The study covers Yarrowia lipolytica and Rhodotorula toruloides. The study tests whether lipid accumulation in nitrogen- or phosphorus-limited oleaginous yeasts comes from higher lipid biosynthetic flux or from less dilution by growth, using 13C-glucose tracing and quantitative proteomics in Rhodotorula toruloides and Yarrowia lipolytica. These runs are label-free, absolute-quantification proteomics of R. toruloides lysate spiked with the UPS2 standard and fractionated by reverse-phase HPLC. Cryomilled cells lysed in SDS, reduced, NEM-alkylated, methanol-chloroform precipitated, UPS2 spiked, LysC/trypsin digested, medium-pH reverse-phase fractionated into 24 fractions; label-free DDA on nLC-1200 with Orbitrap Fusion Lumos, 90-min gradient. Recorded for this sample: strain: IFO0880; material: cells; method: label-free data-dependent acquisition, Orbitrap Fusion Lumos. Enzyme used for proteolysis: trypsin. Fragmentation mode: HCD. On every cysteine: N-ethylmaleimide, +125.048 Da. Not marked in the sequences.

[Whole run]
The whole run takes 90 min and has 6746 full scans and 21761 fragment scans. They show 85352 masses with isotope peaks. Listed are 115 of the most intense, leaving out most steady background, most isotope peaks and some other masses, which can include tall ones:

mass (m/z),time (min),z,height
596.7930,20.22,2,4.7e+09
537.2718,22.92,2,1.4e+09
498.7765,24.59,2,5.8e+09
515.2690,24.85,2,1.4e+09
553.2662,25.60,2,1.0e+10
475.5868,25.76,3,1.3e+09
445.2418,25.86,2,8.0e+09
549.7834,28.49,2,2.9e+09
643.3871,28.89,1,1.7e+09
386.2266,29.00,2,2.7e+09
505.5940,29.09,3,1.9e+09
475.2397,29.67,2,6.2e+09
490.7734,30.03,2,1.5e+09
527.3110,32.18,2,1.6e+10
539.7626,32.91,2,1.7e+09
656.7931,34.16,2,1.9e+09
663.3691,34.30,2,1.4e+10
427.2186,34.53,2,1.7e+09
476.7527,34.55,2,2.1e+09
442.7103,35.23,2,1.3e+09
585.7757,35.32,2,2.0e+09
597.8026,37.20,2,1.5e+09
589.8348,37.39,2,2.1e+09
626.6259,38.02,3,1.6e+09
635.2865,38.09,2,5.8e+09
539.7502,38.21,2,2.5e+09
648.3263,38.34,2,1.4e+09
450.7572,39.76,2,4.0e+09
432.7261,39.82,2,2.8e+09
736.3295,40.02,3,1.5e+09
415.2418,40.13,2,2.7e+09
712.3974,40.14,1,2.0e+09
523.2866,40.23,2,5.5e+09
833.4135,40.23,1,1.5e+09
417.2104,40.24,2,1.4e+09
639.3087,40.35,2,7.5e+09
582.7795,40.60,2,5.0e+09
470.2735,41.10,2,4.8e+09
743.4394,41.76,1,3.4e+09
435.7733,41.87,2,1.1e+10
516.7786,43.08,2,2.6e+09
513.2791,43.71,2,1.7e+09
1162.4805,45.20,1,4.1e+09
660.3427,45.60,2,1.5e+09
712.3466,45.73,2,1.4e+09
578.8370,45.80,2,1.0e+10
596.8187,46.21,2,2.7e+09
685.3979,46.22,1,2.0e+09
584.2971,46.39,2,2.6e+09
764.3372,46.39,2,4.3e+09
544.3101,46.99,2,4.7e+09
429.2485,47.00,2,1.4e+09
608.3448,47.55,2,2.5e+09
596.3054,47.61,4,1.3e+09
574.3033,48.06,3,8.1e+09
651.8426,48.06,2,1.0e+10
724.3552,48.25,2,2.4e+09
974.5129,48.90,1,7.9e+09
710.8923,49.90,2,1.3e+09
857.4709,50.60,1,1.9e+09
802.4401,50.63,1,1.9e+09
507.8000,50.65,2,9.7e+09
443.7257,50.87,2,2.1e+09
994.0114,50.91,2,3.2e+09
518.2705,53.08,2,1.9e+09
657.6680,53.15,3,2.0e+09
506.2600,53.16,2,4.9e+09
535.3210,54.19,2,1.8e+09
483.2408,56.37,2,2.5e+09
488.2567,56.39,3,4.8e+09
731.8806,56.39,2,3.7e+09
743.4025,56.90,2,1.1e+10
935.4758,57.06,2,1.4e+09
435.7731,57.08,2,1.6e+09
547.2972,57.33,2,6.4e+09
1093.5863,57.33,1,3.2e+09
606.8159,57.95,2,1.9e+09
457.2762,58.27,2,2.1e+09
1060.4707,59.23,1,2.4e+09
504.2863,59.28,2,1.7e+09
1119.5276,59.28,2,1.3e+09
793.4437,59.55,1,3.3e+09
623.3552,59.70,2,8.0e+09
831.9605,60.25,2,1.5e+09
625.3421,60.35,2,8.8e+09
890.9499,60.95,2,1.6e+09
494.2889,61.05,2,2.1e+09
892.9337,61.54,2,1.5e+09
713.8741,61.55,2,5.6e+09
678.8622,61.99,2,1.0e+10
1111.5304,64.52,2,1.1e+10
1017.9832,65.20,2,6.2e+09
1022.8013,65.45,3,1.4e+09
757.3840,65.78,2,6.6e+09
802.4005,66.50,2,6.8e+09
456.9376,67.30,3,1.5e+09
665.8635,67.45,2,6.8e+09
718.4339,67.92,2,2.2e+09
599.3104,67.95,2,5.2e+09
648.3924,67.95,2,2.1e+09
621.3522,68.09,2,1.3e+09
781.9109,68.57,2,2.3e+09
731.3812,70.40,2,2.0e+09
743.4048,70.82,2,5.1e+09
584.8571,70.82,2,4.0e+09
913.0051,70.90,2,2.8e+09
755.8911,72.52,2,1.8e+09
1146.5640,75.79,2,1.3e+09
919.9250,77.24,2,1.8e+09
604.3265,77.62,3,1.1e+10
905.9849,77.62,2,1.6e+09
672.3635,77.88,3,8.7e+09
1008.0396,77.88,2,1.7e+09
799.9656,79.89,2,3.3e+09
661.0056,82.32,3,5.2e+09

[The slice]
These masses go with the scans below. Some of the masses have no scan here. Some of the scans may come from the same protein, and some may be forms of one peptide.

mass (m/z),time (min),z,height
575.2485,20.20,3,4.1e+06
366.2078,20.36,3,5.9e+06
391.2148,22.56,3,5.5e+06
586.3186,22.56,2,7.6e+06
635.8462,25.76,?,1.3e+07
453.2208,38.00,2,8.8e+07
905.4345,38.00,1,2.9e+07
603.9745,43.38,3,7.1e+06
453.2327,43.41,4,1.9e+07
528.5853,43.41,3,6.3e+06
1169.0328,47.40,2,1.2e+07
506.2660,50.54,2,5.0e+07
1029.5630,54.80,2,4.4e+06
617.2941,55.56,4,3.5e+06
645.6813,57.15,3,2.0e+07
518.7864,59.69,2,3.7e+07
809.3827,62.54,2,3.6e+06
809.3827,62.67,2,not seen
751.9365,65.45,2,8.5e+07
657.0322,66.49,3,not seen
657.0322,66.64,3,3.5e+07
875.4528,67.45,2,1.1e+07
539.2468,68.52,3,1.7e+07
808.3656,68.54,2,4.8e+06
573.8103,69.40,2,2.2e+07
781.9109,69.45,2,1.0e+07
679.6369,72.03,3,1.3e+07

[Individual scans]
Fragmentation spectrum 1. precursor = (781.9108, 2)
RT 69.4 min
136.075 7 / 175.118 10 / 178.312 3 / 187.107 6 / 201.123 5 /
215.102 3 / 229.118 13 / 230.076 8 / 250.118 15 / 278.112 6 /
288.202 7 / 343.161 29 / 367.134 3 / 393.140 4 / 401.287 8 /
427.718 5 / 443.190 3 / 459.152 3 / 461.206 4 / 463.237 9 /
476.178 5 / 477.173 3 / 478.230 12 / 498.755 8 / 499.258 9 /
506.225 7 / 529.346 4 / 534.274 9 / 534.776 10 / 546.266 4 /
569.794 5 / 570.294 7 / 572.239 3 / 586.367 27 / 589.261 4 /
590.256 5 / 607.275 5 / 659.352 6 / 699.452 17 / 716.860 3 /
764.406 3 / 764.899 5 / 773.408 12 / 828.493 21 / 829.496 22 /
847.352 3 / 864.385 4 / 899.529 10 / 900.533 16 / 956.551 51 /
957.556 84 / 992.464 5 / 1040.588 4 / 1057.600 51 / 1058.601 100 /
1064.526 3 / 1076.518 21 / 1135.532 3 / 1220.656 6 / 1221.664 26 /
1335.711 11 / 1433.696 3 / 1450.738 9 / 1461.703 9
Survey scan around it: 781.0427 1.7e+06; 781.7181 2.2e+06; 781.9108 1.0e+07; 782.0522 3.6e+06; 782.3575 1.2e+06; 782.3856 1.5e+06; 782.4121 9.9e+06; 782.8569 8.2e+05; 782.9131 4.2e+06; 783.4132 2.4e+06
Top hit: IDNYTGAELGQLIR
Est. probability: 99%
Alternatives: -
Annotation: [(136.075, "imm Y"), (175.118, "y1"), (201.123, "a2"), (229.118, "b2"), (230.076, "internal-DN"), (250.118, "internal-NY-CO"), (278.112, "internal-NY"), (288.202, "y2"), (343.161, "b3"), (393.140, "internal-DNY"), (401.287, "y3"), (478.230, "a4"), (506.225, "b4"), (529.346, "y4"), (586.367, "y5"), (589.261, "b5-H2O"), (607.275, "b5"), (699.452, "y6"), (716.860, "y13-NH3++"), (828.493, "y7"), (829.496, "y7 13C"), (847.352, "b8-NH3"), (899.529, "y8"), (956.551, "y9"), (1057.600, "y10"), (1220.656, "y11")]

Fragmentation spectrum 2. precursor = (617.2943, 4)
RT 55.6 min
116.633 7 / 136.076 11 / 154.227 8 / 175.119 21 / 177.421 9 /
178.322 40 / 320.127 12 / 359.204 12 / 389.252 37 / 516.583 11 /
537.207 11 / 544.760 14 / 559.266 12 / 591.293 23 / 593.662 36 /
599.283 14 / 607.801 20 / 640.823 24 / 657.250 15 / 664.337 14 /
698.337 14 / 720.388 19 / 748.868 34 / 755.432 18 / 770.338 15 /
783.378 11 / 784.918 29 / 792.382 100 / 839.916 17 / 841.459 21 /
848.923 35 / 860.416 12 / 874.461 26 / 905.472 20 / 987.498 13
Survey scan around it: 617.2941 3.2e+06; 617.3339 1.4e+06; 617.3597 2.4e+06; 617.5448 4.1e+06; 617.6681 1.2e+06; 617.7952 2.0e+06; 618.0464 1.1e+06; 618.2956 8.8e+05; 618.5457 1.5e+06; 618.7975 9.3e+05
Top hit: TM(+15.99)ASSYLLSTDVGHSVHPGFTDK
Est. probability: 90%
Alternatives: -
Annotation: [(136.076, "imm Y"), (320.127, "b3"), (591.293, "y11++"), (640.823, "y12++"), (657.250, "b6"), (664.337, "y6"), (698.337, "y13++"), (748.868, "y14++"), (770.338, "b7"), (783.378, "y7-H2O"), (792.382, "y15++"), (839.916, "y16-H2O++"), (848.923, "y16++"), (905.472, "y17++"), (987.498, "y9")]

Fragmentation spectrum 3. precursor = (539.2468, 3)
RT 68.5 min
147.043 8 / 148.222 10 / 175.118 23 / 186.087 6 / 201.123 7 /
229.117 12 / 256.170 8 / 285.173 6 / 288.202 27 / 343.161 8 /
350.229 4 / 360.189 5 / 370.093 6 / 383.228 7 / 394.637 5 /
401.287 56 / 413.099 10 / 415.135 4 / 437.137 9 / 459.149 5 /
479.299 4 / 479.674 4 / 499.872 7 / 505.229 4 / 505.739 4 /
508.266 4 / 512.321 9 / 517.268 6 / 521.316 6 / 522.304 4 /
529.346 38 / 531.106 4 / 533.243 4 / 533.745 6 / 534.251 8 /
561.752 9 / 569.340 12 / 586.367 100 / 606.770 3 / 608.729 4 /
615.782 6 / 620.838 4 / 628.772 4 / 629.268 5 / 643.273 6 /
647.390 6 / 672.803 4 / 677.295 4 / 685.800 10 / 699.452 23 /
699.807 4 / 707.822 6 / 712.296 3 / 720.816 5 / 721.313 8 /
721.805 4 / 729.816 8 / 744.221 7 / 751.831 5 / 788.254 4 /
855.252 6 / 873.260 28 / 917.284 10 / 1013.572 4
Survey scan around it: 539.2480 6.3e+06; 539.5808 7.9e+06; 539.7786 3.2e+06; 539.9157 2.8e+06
Compared with scan 1, the neutral mass is about 52.91 Da heavier. Shared peaks include that scan's b2, b3, y1, y2, y3, y4, y5 and y6.
Top hit: IDNYTGAELGQLIR, carrying an iron(III) ion in place of three protons (+52.911 Da) at an undetermined site
Est. probability: 90%
Alternatives: -
Annotation: [(175.118, "y1"), (186.087, "internal-GQ"), (201.123, "a2"), (229.117, "b2"), (285.173, "y5-NH3++"), (288.202, "y2"), (343.161, "b3"), (350.229, "y6++"), (401.287, "y3"), (512.321, "y4-NH3"), (529.346, "y4"), (533.243, "p-H2O+++"), (569.340, "y5-NH3"), (586.367, "y5"), (628.772, "y11-NH3++"), (629.268, "y11-NH3++ 13C"), (685.800, "y12-NH3++"), (699.452, "y6"), (751.831, "y13++"), (917.284, "b8")]

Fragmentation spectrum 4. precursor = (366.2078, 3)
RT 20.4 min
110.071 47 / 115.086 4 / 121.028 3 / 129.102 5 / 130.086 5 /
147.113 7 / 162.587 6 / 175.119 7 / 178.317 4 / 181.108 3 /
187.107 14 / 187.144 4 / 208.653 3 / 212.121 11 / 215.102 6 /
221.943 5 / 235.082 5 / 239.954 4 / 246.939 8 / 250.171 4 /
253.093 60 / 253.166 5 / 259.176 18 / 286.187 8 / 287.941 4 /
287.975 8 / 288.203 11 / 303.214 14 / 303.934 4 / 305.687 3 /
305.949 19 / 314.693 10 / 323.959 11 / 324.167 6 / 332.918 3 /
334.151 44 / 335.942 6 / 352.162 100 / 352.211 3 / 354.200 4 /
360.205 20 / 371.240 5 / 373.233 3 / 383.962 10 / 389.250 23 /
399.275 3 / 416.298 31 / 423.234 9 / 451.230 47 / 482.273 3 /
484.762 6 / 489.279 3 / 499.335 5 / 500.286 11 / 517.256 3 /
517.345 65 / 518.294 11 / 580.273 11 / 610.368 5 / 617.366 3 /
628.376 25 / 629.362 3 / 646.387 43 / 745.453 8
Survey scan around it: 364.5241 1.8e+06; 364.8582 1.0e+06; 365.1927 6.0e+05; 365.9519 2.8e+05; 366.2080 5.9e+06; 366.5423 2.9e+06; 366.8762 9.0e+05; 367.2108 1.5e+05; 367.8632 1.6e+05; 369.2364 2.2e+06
Top hit: HDVVETIRK
Est. probability: 99%
Alternatives: -
Annotation: [(110.071, "imm H"), (129.102, "y1-H2O"), (130.086, "y1-NH3"), (147.113, "y1"), (187.107, "internal-DV-CO"), (208.653, "y3++"), (215.102, "internal-DV"), (235.082, "b2-H2O"), (250.171, "y4-H2O++"), (253.093, "b2"), (259.176, "y4++"), (286.187, "y2-NH3"), (303.214, "y2"), (314.693, "y5-H2O++"), (324.167, "a3"), (334.151, "b3-H2O"), (352.162, "b3"), (360.205, "p-H2O+++"), (371.240, "internal-TIR"), (373.233, "y6++"), (399.275, "y3-NH3"), (416.298, "y3"), (423.234, "a4"), (451.230, "b4"), (499.335, "y4-H2O"), (500.286, "internal-ETIR"), (517.345, "y4"), (580.273, "b5"), (628.376, "y5-H2O"), (629.362, "y5-NH3"), (646.387, "y5"), (745.453, "y6")]

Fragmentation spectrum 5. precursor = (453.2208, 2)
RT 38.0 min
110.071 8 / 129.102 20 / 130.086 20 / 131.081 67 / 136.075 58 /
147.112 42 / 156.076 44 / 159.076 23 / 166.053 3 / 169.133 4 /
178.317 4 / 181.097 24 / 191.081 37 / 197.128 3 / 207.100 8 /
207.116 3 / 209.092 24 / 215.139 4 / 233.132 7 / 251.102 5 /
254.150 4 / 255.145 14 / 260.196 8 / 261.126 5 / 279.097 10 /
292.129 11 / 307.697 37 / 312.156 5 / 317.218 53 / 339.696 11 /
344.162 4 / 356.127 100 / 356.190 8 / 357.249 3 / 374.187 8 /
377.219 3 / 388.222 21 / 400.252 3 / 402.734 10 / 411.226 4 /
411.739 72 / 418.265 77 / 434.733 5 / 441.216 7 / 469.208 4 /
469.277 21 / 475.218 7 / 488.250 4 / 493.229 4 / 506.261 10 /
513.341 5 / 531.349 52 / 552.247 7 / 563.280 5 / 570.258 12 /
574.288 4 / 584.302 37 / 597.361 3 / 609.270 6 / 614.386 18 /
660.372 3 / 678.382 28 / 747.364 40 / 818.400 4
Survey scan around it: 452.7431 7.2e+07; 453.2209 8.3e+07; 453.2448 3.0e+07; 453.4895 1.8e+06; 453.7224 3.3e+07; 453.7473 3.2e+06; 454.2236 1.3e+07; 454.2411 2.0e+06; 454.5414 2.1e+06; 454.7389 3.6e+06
Top hit: SAYDLTVH
Est. probability: 99%
Alternatives: -
Annotation: [(110.071, "imm H"), (131.081, "a2"), (136.075, "imm Y"), (156.076, "y1"), (159.076, "b2"), (255.145, "y2"), (356.190, "y3"), (374.187, "y6++"), (469.277, "y4"), (493.229, "internal-YDLT"), (584.302, "y5"), (747.364, "y6"), (818.400, "y7")]

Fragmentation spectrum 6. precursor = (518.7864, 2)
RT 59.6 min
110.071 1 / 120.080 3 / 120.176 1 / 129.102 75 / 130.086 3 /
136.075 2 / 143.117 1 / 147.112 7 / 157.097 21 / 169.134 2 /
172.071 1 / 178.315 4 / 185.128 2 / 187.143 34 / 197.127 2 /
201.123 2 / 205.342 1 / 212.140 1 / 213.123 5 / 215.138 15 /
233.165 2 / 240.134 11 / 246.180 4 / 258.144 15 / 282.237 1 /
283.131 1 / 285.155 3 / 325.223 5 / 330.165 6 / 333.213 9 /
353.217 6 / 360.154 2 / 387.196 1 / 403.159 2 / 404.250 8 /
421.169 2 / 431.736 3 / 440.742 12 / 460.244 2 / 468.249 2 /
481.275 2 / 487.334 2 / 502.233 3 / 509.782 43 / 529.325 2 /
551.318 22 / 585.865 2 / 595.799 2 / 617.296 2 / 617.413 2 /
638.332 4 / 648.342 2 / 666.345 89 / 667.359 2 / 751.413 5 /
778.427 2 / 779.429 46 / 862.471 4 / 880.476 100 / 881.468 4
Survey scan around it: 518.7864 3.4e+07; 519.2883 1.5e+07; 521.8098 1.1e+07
Top hit: GVTLDFASVK
Est. probability: 99%
Alternatives: -
Annotation: [(120.080, "imm F"), (129.102, "a2"), (130.086, "y1-NH3"), (147.112, "y1"), (157.097, "b2"), (187.143, "internal-TL-CO"), (197.127, "internal-TL-H2O"), (201.123, "internal-VT"), (215.138, "internal-TL"), (240.134, "b3-H2O"), (246.180, "y2"), (258.144, "b3"), (330.165, "internal-TLD"), (333.213, "y3"), (353.217, "b4-H2O"), (404.250, "y4"), (421.169, "internal-DFAS"), (431.736, "y8-H2O++"), (440.742, "y8++"), (468.249, "b5-H2O"), (481.275, "y9-H2O++"), (509.782, "p-H2O++"), (551.318, "y5"), (666.345, "y6"), (779.429, "y7"), (862.471, "y8-H2O"), (880.476, "y8")]

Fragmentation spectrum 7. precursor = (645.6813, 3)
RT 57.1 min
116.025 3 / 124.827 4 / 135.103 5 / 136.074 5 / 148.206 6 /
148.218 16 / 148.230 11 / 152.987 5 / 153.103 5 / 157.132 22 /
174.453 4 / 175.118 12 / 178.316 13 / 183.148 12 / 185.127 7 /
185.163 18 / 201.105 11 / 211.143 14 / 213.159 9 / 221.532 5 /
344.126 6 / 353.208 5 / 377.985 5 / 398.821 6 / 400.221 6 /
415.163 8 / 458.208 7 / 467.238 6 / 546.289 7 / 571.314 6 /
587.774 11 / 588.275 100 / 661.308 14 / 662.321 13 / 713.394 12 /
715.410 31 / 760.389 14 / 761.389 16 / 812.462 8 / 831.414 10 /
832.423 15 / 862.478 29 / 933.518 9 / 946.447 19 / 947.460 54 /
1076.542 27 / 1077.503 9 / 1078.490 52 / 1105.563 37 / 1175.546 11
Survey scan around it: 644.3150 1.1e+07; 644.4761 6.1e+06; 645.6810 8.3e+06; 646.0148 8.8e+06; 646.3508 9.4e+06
Top hit: unknown

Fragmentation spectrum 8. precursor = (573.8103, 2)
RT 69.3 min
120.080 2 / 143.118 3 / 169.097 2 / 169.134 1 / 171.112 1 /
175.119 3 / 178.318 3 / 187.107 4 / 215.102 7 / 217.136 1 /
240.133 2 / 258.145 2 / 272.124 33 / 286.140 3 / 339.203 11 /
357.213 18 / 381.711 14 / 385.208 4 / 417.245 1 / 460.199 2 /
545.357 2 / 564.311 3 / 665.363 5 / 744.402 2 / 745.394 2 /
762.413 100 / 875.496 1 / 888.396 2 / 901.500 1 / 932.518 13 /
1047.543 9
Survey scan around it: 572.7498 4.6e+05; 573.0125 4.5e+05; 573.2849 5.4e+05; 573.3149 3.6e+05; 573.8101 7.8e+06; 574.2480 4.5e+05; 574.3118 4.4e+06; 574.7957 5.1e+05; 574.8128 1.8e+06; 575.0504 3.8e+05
Top hit: VDGLPTFLER
Est. probability: 99%
Alternatives: -
Annotation: [(120.080, "imm F"), (143.118, "internal-GL-CO"), (171.112, "internal-GL"), (175.119, "y1"), (187.107, "a2"), (215.102, "b2"), (272.124, "b3"), (286.140, "internal-DGL"), (357.213, "a4"), (381.711, "y6++"), (385.208, "b4"), (417.245, "y3"), (564.311, "y4"), (665.363, "y5"), (744.402, "y6-H2O"), (745.394, "y6-NH3"), (762.413, "y6"), (875.496, "y7"), (932.518, "y8"), (1047.543, "y9")]

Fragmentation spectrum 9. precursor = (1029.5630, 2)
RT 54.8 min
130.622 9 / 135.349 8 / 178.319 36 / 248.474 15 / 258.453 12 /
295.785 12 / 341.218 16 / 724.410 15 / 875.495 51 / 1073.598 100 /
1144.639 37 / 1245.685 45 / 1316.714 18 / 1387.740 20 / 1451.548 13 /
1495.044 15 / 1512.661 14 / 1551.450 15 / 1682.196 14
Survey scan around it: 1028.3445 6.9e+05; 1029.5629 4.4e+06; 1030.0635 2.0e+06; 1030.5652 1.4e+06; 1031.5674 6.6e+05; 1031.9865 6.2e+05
Top hit: GVATVTAAAATAPTPPPVGSPPK
Est. probability: 90%
Alternatives: -
Annotation: [(341.218, "y3"), (724.410, "b9-H2O"), (875.495, "y9"), (1073.598, "y11"), (1144.639, "y12"), (1245.685, "y13"), (1316.714, "y14"), (1387.740, "y15")]

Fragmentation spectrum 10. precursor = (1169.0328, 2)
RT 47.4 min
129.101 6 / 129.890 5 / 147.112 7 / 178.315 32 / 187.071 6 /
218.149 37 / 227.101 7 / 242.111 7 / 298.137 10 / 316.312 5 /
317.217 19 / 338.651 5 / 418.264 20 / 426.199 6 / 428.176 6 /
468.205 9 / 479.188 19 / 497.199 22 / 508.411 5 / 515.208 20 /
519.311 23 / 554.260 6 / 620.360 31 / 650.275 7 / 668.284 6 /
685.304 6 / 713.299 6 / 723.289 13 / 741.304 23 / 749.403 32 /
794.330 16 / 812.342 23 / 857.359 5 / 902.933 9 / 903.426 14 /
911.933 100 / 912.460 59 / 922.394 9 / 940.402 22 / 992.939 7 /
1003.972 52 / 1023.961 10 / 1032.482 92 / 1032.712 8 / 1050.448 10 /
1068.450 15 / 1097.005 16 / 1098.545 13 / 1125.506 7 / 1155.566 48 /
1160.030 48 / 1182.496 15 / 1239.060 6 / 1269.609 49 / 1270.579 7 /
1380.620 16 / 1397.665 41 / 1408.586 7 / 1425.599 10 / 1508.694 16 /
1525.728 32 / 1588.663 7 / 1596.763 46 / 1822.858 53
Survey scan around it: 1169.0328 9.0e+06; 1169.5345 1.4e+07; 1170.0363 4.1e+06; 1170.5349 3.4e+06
Top hit: SGEGPSPEAQQNGWYETTTVAK
Est. probability: 99%
Alternatives: -
Annotation: [(129.101, "y1-H2O"), (147.112, "y1"), (187.071, "internal-GE"), (218.149, "y2"), (227.101, "internal-PE"), (242.111, "internal-GPS"), (298.137, "internal-PEA"), (317.217, "y3"), (418.264, "y4"), (426.199, "internal-PEAQ"), (428.176, "b5"), (479.188, "internal-WYE"), (497.199, "b6-H2O"), (515.208, "b6"), (519.311, "y5"), (620.360, "y6"), (723.289, "b8-H2O"), (741.304, "b8"), (749.403, "y7"), (794.330, "b9-H2O"), (812.342, "b9"), (902.933, "y16-H2O++"), (903.426, "y16-NH3++"), (911.933, "y16++"), (912.460, "y8"), (922.394, "b10-H2O"), (940.402, "b10"), (1003.972, "y18++"), (1023.961, "y19-NH3++"), (1032.482, "y19++"), (1050.448, "b11-H2O"), (1068.450, "b11"), (1097.005, "y20++"), (1098.545, "y9"), (1125.506, "y21++"), (1155.566, "y10"), (1160.030, "p-H2O++"), (1182.496, "b12"), (1269.609, "y11"), (1397.665, "y12"), (1408.586, "b14-NH3"), (1425.599, "b14"), (1508.694, "y13-NH3"), (1525.728, "y13"), (1588.663, "b15"), (1596.763, "y14"), (1822.858, "y16")]

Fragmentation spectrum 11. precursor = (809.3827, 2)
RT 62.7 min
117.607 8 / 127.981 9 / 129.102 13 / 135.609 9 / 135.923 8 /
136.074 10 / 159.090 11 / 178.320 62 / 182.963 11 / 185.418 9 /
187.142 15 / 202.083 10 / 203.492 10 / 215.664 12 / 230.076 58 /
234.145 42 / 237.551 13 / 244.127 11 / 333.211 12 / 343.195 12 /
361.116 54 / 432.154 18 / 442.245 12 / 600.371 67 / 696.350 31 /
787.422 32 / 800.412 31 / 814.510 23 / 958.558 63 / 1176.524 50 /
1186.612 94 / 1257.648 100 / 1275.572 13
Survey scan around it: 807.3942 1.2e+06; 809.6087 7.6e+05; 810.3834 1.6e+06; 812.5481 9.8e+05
Top hit: NDMACGSTIGPLVSK
Est. probability: 99%
Alternatives: -
Annotation: [(129.102, "y1-H2O"), (202.083, "a2"), (230.076, "b2"), (234.145, "y2"), (333.211, "y3"), (361.116, "b3"), (432.154, "b4"), (600.371, "y6"), (814.510, "y8"), (958.558, "y10"), (1186.612, "y11"), (1257.648, "y12")]

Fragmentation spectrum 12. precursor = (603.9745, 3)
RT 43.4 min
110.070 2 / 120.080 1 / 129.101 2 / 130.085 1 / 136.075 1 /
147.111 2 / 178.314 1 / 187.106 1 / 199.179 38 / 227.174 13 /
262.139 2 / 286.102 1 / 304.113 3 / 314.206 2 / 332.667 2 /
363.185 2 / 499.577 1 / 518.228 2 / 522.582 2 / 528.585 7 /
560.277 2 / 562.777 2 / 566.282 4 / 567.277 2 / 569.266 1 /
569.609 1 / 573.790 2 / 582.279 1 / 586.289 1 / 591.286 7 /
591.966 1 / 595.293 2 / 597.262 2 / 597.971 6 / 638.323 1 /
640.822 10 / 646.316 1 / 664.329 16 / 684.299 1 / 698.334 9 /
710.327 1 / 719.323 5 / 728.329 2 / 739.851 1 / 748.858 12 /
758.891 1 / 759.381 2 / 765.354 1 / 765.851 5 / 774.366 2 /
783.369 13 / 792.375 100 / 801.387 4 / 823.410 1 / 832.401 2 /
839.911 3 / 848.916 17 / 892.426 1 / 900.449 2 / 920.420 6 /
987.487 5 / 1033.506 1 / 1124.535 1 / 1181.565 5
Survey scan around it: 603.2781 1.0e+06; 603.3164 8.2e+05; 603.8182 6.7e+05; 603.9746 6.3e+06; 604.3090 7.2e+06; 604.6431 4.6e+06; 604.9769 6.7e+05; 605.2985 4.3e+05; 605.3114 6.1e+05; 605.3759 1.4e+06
Compared with scan 2, this peptide measures about 656.25 Da lighter. Shared peaks include scan 2's y6, y9, y11++, y12++, y13++, y14++, y15++ and y16++.
Top hit: LLSTDVGHSVHPGFTDK
Est. probability: 99%
Alternatives: -
Annotation: [(110.070, "imm H"), (120.080, "imm F"), (129.101, "y1-H2O"), (130.085, "y1-NH3"), (147.111, "y1"), (187.106, "internal-SV"), (199.179, "a2"), (227.174, "b2"), (262.139, "y2"), (286.102, "internal-STD-H2O"), (304.113, "internal-STD"), (314.206, "b3"), (332.667, "y6++"), (363.185, "y3"), (499.577, "y14+++"), (528.585, "y15+++"), (562.777, "y10++"), (566.282, "y16+++"), (567.277, "y5"), (573.790, "b11++"), (582.279, "y11-H2O++"), (591.286, "y11++"), (597.971, "p-H2O+++"), (640.822, "y12++"), (646.316, "y6-H2O"), (664.329, "y6"), (698.334, "y13++"), (739.851, "y14-H2O++"), (748.858, "y14++"), (783.369, "y7-H2O"), (792.375, "y15++"), (801.387, "y7"), (823.410, "b16-H2O++"), (832.401, "b16++"), (839.911, "y16-H2O++"), (848.916, "y16++"), (900.449, "y8"), (987.487, "y9"), (1124.535, "y10"), (1181.565, "y11")]

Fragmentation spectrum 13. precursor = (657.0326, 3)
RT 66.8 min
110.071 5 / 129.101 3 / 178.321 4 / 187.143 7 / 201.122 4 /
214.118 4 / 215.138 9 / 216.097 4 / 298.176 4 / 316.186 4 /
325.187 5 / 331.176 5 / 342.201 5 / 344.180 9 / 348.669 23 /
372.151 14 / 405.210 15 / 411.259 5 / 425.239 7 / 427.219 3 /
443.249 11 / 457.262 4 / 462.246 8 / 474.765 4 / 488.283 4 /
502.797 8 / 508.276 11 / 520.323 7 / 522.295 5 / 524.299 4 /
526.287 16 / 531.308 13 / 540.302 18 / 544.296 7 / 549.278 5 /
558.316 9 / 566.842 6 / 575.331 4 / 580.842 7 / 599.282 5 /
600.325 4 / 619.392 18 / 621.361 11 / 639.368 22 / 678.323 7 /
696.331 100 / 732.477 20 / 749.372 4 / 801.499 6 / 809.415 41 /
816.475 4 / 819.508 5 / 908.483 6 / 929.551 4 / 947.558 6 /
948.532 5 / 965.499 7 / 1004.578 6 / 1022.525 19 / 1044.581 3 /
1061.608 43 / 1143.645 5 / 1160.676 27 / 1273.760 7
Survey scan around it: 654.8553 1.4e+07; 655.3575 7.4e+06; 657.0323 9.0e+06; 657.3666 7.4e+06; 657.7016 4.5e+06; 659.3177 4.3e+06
Top hit: LLGHVVISQGGVLPNIHSE
Est. probability: 99%
Alternatives: -
Annotation: [(110.071, "imm H"), (201.122, "internal-IS"), (214.118, "internal-GGV"), (216.097, "internal-SQ"), (325.187, "internal-LPN"), (348.669, "y6++"), (372.151, "y3"), (405.210, "y7++"), (462.246, "internal-PNIH"), (502.797, "b10++"), (520.323, "b5"), (531.308, "b11++"), (549.278, "internal-PNIHS"), (580.842, "b12++"), (599.282, "y5"), (619.392, "b6"), (678.323, "y6-H2O"), (696.331, "y6"), (732.477, "b7"), (801.499, "b8-H2O"), (809.415, "y7"), (819.508, "b8"), (908.483, "y8"), (929.551, "b9-H2O"), (947.558, "b9"), (965.499, "y9"), (1004.578, "b10"), (1022.525, "y10"), (1044.581, "b11-NH3"), (1061.608, "b11"), (1143.645, "b12-NH3"), (1160.676, "b12"), (1273.760, "b13")]

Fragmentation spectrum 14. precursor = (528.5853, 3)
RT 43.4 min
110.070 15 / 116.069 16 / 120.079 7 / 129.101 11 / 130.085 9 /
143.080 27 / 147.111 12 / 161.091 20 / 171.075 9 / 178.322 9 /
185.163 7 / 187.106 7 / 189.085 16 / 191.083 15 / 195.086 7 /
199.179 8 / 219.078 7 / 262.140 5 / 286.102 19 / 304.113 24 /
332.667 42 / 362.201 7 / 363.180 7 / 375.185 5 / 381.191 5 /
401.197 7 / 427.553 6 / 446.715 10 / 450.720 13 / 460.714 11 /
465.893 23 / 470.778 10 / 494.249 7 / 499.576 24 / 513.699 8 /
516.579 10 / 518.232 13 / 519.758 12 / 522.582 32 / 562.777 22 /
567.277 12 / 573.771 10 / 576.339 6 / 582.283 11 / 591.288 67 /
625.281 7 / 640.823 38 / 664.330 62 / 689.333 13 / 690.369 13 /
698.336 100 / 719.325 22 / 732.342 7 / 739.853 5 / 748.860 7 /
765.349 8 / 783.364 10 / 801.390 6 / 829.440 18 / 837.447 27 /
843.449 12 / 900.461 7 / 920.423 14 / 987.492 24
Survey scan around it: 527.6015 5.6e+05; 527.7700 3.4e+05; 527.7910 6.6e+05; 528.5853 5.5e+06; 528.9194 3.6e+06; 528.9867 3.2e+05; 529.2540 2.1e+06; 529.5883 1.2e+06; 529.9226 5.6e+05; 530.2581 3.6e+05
Against scan 12, this peptide measures about 226.17 Da lighter. The two peak together, so the shorter may have broken off the longer in the ion source. The peaks in common include that scan's y8, y9, y10++, y11++, y12++, y13++, y14++ and y14+++. Moved by the same mass, divided by the ion's charge: that scan's b11++ to 460.714 (b9++ here), b16++ to 719.325 (b14++ here).
Top hit: STDVGHSVHPGFTDK
Est. probability: 99%
Alternatives: -
Annotation: [(110.070, "imm H"), (120.079, "imm F"), (129.101, "y1-H2O"), (130.085, "y1-NH3"), (147.111, "y1"), (161.091, "a2"), (171.075, "b2-H2O"), (187.106, "internal-SV"), (189.085, "b2"), (195.086, "internal-GH"), (262.140, "y2"), (286.102, "b3-H2O"), (304.113, "b3"), (332.667, "y6++"), (381.191, "internal-VGHS"), (401.197, "y7++"), (427.553, "y12+++"), (460.714, "b9++"), (465.893, "y13+++"), (494.249, "y9++"), (499.576, "y14+++"), (522.582, "p-H2O+++"), (562.777, "y10++"), (567.277, "y5"), (582.283, "y11-H2O++"), (591.288, "y11++"), (640.823, "y12++"), (664.330, "y6"), (689.333, "y13-H2O++"), (698.336, "y13++"), (719.325, "b14++"), (739.853, "y14-H2O++"), (748.860, "y14++"), (765.349, "b8-H2O"), (783.364, "b8"), (801.390, "y7"), (900.461, "y8"), (920.423, "b9"), (987.492, "y9")]

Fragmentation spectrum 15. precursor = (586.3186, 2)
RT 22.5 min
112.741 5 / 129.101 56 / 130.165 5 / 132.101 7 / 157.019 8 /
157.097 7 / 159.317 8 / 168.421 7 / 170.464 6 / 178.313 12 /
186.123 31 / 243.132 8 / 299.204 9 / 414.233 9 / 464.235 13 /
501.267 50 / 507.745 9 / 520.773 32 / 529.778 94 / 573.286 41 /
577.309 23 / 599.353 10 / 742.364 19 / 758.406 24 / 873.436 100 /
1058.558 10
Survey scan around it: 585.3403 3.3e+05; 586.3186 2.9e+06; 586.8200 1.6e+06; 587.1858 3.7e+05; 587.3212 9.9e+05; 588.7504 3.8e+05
Top hit: IGKDGKPSQEL
Est. probability: 99%
Alternatives: -
Annotation: [(132.101, "y1"), (186.123, "internal-GK"), (243.132, "y2-H2O"), (299.204, "b3"), (414.233, "b4"), (501.267, "y9++"), (520.773, "b10++"), (529.778, "y10++"), (573.286, "y5"), (577.309, "p-H2O++"), (599.353, "b6"), (758.406, "y7"), (873.436, "y8"), (1058.558, "y10")]

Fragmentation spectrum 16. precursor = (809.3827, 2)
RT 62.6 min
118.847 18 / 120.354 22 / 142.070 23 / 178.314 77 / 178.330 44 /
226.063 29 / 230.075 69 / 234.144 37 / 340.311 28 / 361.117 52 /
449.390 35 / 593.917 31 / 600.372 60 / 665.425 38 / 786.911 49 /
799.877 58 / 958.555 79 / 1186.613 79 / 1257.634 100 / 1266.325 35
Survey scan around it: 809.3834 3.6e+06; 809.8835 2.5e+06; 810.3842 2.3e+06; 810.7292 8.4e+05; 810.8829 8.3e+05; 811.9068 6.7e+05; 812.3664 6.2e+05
Same precursor as scan 11 and at about the same time. The peaks in common include that scan's b2, b3, y2, y6, y10, y11 and y12.
Top hit: NDMACGSTIGPLVSK
Est. probability: 90%
Alternatives: -
Annotation: [(230.075, "b2"), (234.144, "y2"), (361.117, "b3"), (600.372, "y6"), (958.555, "y10"), (1186.613, "y11"), (1257.634, "y12")]

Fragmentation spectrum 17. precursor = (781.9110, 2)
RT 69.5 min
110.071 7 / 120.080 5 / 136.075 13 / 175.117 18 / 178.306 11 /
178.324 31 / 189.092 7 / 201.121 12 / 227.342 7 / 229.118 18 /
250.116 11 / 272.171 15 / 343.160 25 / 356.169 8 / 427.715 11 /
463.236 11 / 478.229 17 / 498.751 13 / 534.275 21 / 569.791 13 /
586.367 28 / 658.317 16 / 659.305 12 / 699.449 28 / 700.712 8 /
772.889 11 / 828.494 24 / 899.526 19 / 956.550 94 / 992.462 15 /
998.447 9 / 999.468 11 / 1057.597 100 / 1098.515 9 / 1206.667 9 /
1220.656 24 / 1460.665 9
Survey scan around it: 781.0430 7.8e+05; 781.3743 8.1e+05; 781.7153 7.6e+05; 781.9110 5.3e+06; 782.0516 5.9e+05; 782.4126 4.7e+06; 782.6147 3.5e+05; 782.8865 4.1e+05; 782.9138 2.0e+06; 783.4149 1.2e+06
The same precursor as scan 1 and at about the same time. Recurring here: scan 1's y1, y5, y6, y7, y8, y9, y10 and y11.
Top hit: IDNYTGAELGQLIR
Est. probability: 99%
Alternatives: -
Annotation: [(136.075, "imm Y"), (175.117, "y1"), (201.121, "a2"), (229.118, "b2"), (343.160, "b3"), (586.367, "y5"), (699.449, "y6"), (828.494, "y7"), (899.526, "y8"), (956.550, "y9"), (1057.597, "y10"), (1220.656, "y11")]

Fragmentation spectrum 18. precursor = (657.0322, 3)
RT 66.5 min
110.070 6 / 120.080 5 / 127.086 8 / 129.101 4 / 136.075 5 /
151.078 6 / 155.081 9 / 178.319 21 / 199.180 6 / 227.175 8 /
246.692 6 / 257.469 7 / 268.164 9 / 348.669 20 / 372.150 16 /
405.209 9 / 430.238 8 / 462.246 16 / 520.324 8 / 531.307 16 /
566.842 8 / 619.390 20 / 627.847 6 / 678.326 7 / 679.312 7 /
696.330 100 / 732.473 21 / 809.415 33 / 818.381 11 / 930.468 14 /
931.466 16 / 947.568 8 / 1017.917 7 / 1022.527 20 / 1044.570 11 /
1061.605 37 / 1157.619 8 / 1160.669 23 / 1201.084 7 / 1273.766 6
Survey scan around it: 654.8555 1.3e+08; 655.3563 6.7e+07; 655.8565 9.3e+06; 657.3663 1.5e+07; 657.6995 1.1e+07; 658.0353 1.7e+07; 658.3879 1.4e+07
The same precursor as scan 13 and at about the same time. Shared peaks include scan 13's b12, b13, y3, y6, y6++, y7, y7++ and y10.
Top hit: LLGHVVISQGGVLPNIHSE
Est. probability: 99%
Alternatives: -
Annotation: [(110.070, "imm H"), (199.180, "a2"), (227.175, "b2"), (348.669, "y6++"), (372.150, "y3"), (405.209, "y7++"), (462.246, "internal-PNIH"), (520.324, "b5"), (531.307, "b11++"), (619.390, "b6"), (678.326, "y6-H2O"), (679.312, "y6-NH3"), (696.330, "y6"), (732.473, "b7"), (809.415, "y7"), (947.568, "b9"), (1022.527, "y10"), (1044.570, "b11-NH3"), (1061.605, "b11"), (1160.669, "b12"), (1273.766, "b13")]

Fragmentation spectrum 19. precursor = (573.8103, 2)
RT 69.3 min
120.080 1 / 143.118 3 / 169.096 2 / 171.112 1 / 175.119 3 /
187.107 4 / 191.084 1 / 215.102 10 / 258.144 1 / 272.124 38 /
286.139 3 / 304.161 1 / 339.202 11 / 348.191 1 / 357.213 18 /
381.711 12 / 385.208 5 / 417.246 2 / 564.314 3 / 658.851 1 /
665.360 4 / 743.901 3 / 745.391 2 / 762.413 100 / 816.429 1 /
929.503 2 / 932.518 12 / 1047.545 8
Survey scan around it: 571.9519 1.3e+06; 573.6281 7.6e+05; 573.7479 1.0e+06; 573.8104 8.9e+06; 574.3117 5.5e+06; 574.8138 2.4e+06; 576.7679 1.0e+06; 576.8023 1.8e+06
Same precursor as scan 8 and at about the same time. Recurring here: scan 8's y1, y3, y4, y5, y6, y6++, y8 and y9.
Top hit: VDGLPTFLER
Est. probability: 99%
Alternatives: -
Annotation: [(120.080, "imm F"), (143.118, "internal-GL-CO"), (171.112, "internal-GL"), (175.119, "y1"), (187.107, "a2"), (215.102, "b2"), (272.124, "b3"), (286.139, "internal-DGL"), (304.161, "y2"), (357.213, "a4"), (381.711, "y6++"), (385.208, "b4"), (417.246, "y3"), (564.314, "y4"), (665.360, "y5"), (745.391, "y6-NH3"), (762.413, "y6"), (932.518, "y8"), (1047.545, "y9")]

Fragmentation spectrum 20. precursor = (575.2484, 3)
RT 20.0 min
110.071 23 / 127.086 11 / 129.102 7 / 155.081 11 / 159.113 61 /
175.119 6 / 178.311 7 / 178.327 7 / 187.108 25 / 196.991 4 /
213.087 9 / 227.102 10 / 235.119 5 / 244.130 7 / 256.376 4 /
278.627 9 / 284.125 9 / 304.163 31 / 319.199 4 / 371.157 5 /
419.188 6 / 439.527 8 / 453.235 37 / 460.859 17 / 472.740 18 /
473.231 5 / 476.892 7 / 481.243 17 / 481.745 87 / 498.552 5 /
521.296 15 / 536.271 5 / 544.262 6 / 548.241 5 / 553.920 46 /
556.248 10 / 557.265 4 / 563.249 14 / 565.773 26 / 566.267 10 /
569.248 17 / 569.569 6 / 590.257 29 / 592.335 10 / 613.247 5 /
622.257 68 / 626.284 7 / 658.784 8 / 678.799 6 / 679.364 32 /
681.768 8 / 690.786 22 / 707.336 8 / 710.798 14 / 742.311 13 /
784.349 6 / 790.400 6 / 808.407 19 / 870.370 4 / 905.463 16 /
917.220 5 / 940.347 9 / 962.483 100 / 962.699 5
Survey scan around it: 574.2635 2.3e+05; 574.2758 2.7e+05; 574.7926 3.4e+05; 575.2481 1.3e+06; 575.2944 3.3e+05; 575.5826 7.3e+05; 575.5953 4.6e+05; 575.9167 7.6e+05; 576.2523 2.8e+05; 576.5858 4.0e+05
Top hit: (+42.01)-STLHPEM(+15.99)QGEHDER
Est. probability: 99%
Alternatives: -
Annotation: [(110.071, "imm H"), (175.119, "y1"), (213.087, "b2-H2O"), (278.627, "y4++"), (304.163, "y2"), (419.188, "y3"), (460.859, "y11+++"), (481.243, "b4"), (498.552, "y12+++"), (553.920, "p-CH4SO+++"), (556.248, "y4"), (569.248, "p-H2O+++"), (569.569, "p-NH3+++"), (590.257, "y10-CH4SO++"), (613.247, "y10-H2O++"), (622.257, "y10++"), (658.784, "y11-CH4SO++"), (690.786, "y11++"), (707.336, "b6"), (710.798, "b12++"), (742.311, "y6"), (870.370, "y7")]

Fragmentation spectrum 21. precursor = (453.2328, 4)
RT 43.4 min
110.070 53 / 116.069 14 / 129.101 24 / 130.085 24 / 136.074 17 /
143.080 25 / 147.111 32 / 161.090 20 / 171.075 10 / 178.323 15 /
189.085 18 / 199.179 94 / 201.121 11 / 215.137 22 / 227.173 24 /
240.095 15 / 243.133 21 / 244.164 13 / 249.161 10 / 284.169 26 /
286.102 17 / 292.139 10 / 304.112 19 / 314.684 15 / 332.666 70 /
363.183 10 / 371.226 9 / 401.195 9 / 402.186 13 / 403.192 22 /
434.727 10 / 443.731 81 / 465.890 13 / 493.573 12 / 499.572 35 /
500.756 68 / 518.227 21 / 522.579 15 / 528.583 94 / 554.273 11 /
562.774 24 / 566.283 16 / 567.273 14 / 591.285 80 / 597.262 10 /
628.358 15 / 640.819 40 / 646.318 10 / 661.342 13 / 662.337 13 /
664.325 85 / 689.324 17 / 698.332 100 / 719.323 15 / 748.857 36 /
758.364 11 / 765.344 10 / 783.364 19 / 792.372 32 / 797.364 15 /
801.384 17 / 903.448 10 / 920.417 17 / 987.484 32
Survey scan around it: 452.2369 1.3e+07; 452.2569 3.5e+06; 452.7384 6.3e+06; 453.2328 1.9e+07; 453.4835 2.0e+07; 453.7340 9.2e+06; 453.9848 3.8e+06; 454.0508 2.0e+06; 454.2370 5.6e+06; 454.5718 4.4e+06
Same neutral mass as scan 12, at another charge and at about the same time. Shared peaks include that scan's y11++, y12++, y13++, y14++, y14+++, y15++, y15+++ and y16+++.
Top hit: LLSTDVGHSVHPGFTDK
Est. probability: 99%
Alternatives: -
Annotation: [(110.070, "imm H"), (129.101, "y1-H2O"), (130.085, "y1-NH3"), (147.111, "y1"), (161.090, "internal-ST-CO"), (171.075, "internal-ST-H2O"), (189.085, "internal-ST"), (199.179, "a2"), (201.121, "internal-LS"), (227.173, "b2"), (286.102, "internal-STD-H2O"), (292.139, "internal-HPG"), (304.112, "internal-STD"), (332.666, "y6++"), (363.183, "y3"), (401.195, "y7++"), (403.192, "internal-PGFT"), (465.890, "y13+++"), (499.572, "y14+++"), (528.583, "y15+++"), (562.774, "y10++"), (566.283, "y16+++"), (567.273, "y5"), (591.285, "y11++"), (640.819, "y12++"), (646.318, "y6-H2O"), (664.325, "y6"), (689.324, "y13-H2O++"), (698.332, "y13++"), (748.857, "y14++"), (792.372, "y15++"), (801.384, "y7"), (987.484, "y9")]

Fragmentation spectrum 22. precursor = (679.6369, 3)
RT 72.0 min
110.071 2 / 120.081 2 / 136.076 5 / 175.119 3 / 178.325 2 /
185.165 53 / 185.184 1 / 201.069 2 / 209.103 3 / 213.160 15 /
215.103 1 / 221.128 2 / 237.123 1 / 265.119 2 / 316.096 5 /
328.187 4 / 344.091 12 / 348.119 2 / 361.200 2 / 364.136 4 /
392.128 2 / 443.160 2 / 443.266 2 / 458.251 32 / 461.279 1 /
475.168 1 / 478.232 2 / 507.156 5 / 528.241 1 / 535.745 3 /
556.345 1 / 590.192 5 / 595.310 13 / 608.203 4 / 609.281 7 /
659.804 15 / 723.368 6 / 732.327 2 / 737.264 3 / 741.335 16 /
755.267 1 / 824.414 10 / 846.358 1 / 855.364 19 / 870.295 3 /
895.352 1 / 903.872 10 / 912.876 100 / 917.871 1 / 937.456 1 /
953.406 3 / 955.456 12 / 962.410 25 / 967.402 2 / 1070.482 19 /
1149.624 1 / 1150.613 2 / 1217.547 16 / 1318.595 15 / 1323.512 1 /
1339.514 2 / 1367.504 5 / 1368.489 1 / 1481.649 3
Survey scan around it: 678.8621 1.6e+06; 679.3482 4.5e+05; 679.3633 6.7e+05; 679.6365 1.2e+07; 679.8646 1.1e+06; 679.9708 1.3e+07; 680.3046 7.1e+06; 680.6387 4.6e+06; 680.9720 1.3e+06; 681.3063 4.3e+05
Top hit: IVDCYTFDMTQHPWR
Est. probability: 99%
Alternatives: -
Annotation: [(110.071, "imm H"), (120.081, "imm F"), (136.076, "imm Y"), (175.119, "y1"), (185.165, "a2"), (213.160, "b2"), (215.103, "internal-VD"), (237.123, "internal-YT-CO"), (265.119, "internal-YT"), (316.096, "internal-DC-CO"), (328.187, "b3"), (344.091, "internal-DC"), (361.200, "y2"), (392.128, "internal-CY"), (443.160, "internal-VDC"), (458.251, "y3"), (478.232, "y7++"), (507.156, "internal-DCY"), (535.745, "y8++"), (595.310, "y4"), (608.203, "internal-DCYT"), (609.281, "y9++"), (659.804, "y10++"), (723.368, "y5"), (732.327, "y11-H2O++"), (741.335, "y11++"), (824.414, "y6"), (846.358, "y12-H2O++"), (855.364, "y12++"), (903.872, "y13-H2O++"), (912.876, "y13++"), (953.406, "y14-H2O++"), (955.456, "y7"), (962.410, "y14++"), (1070.482, "y8"), (1217.547, "y9"), (1318.595, "y10")]

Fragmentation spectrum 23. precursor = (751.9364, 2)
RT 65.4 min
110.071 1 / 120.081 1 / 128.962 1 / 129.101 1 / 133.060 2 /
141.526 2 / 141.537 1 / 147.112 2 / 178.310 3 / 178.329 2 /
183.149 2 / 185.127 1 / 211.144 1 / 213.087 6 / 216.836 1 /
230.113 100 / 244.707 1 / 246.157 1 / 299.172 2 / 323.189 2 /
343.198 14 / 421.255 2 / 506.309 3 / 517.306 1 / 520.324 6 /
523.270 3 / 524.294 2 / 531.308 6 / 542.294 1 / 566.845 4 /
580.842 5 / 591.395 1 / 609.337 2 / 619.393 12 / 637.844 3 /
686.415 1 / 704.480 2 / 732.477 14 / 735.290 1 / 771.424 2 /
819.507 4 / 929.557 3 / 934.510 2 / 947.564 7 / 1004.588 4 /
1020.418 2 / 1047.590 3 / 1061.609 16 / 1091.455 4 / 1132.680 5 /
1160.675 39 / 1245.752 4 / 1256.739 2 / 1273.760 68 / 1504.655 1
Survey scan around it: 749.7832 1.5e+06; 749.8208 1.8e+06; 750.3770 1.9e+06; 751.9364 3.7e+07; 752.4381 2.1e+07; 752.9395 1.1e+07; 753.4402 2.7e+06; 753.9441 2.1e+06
Relative to scan 18, this peptide measures about 466.22 Da lighter. Recurring here: scan 18's b5, b6, b7, b9, b11, b11++, b12 and b13. Shifted by that mass: scan 18's y6 to 230.113 (y2 here), y7 to 343.198 (y3 here).
Top hit: LLGHVVISQGGVLPN
Est. probability: 99%
Alternatives: -
Annotation: [(110.071, "imm H"), (133.060, "y1"), (183.149, "internal-LP-CO"), (211.144, "internal-LP"), (213.087, "y2-NH3"), (230.113, "y2"), (343.198, "y3"), (421.255, "b4"), (520.324, "b5"), (531.308, "b11++"), (580.842, "b12++"), (591.395, "a6"), (619.393, "b6"), (704.480, "a7"), (732.477, "b7"), (819.507, "b8"), (929.557, "b9-H2O"), (947.564, "b9"), (1004.588, "b10"), (1061.609, "b11"), (1132.680, "a12"), (1160.675, "b12"), (1256.739, "b13-NH3"), (1273.760, "b13")]

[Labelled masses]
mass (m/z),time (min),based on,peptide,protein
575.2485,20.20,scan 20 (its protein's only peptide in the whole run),(+42.01)-STLHPEM(+15.99)QGEHDER,Sodium/calcium exchanger protein-domain containing protein (A0A2T0AHQ4) (rests on one peptide)
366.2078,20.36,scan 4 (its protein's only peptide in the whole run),HDVVETIRK,BY PROTMAP: gi|472587140|gb|EMS24639.1| clock controlled protein [Rhodosporidium toruloides NP11] gi|647394674|emb|CDR35907.1| RHTO0S01e09890g1_1 [Rhodosporidium toruloides] (A0A0K3C6W6) (rests on one peptide)
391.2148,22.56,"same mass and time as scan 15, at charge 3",IGKDGKPSQEL,Histone H2A (A0A0K3CFH9)
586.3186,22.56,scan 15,IGKDGKPSQEL,Histone H2A (A0A0K3CFH9)
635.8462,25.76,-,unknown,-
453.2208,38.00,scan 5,SAYDLTVH,glycine--tRNA ligase (A0A2T0A7F7)
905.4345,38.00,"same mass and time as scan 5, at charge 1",SAYDLTVH,glycine--tRNA ligase (A0A2T0A7F7)
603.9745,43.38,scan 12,LLSTDVGHSVHPGFTDK,aspartyl aminopeptidase (A0A0K3CL40)
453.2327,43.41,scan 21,LLSTDVGHSVHPGFTDK,aspartyl aminopeptidase (A0A0K3CL40)
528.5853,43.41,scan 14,STDVGHSVHPGFTDK,aspartyl aminopeptidase (A0A0K3CL40)
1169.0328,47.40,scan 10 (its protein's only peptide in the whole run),SGEGPSPEAQQNGWYETTTVAK,Saccharopine dehydrogenase NADP binding domain-containing protein (A0A0K3CK17) (rests on one peptide)
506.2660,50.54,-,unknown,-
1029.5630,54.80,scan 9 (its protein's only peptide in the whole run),GVATVTAAAATAPTPPPVGSPPK,Sterol 3-beta-glucosyltransferase (A0A0K3CCL0) (rests on one peptide)
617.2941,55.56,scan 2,TM(+15.99)ASSYLLSTDVGHSVHPGFTDK,aspartyl aminopeptidase (A0A0K3CL40)
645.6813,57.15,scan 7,unknown,-
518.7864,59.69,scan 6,GVTLDFASVK,glycine--tRNA ligase (A0A2T0A7F7)
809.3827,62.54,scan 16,NDMACGSTIGPLVSK,aspartyl aminopeptidase (A0A0K3CL40)
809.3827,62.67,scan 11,NDMACGSTIGPLVSK,aspartyl aminopeptidase (A0A0K3CL40)
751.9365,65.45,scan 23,LLGHVVISQGGVLPN,Histone H2A (A0A0K3CFH9)
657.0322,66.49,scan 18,LLGHVVISQGGVLPNIHSE,Histone H2A (A0A0K3CFH9)
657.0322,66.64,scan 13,LLGHVVISQGGVLPNIHSE,Histone H2A (A0A0K3CFH9)
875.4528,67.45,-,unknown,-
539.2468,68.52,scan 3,IDNYTGAELGQLIR with an iron(III) ion in place of three protons (+52.911 Da) (unlocalised),glycine--tRNA ligase (A0A2T0A7F7)
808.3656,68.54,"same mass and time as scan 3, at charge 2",IDNYTGAELGQLIR with an iron(III) ion in place of three protons (+52.911 Da); the site is not settled,glycine--tRNA ligase (A0A2T0A7F7)
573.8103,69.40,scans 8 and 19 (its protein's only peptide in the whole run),VDGLPTFLER,Tafazzin family protein (A0A2T0A3H4) (rests on one peptide)
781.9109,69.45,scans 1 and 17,IDNYTGAELGQLIR,glycine--tRNA ligase (A0A2T0A7F7)
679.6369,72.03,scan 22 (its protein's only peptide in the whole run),IVDCYTFDMTQHPWR,tRNA (guanine(10)-N(2))-methyltransferase (A0A511KDN0) (rests on one peptide)

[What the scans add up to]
- Scans 1, 3, 5, 6 and 17: 3 peptides of glycine--tRNA ligase (AAT19DRAFT_15504, A0A2T0A7F7). These scans cover residues 244-257, 464-471 and 668-677 of its 729 residues.
- Scans 2, 11, 12, 14, 16 and 21: 4 peptides of aspartyl aminopeptidase (FGENESH: predicted gene_9.382, A0A0K3CL40). These scans cover residues 357-379 and 430-444 of its 496 residues.
- Scans 13, 15, 18 and 23: 3 peptides of Histone H2A (FGENESH: predicted gene_3.273, A0A0K3CFH9). These scans cover residues 101-119 and 127-137 of its 137 residues.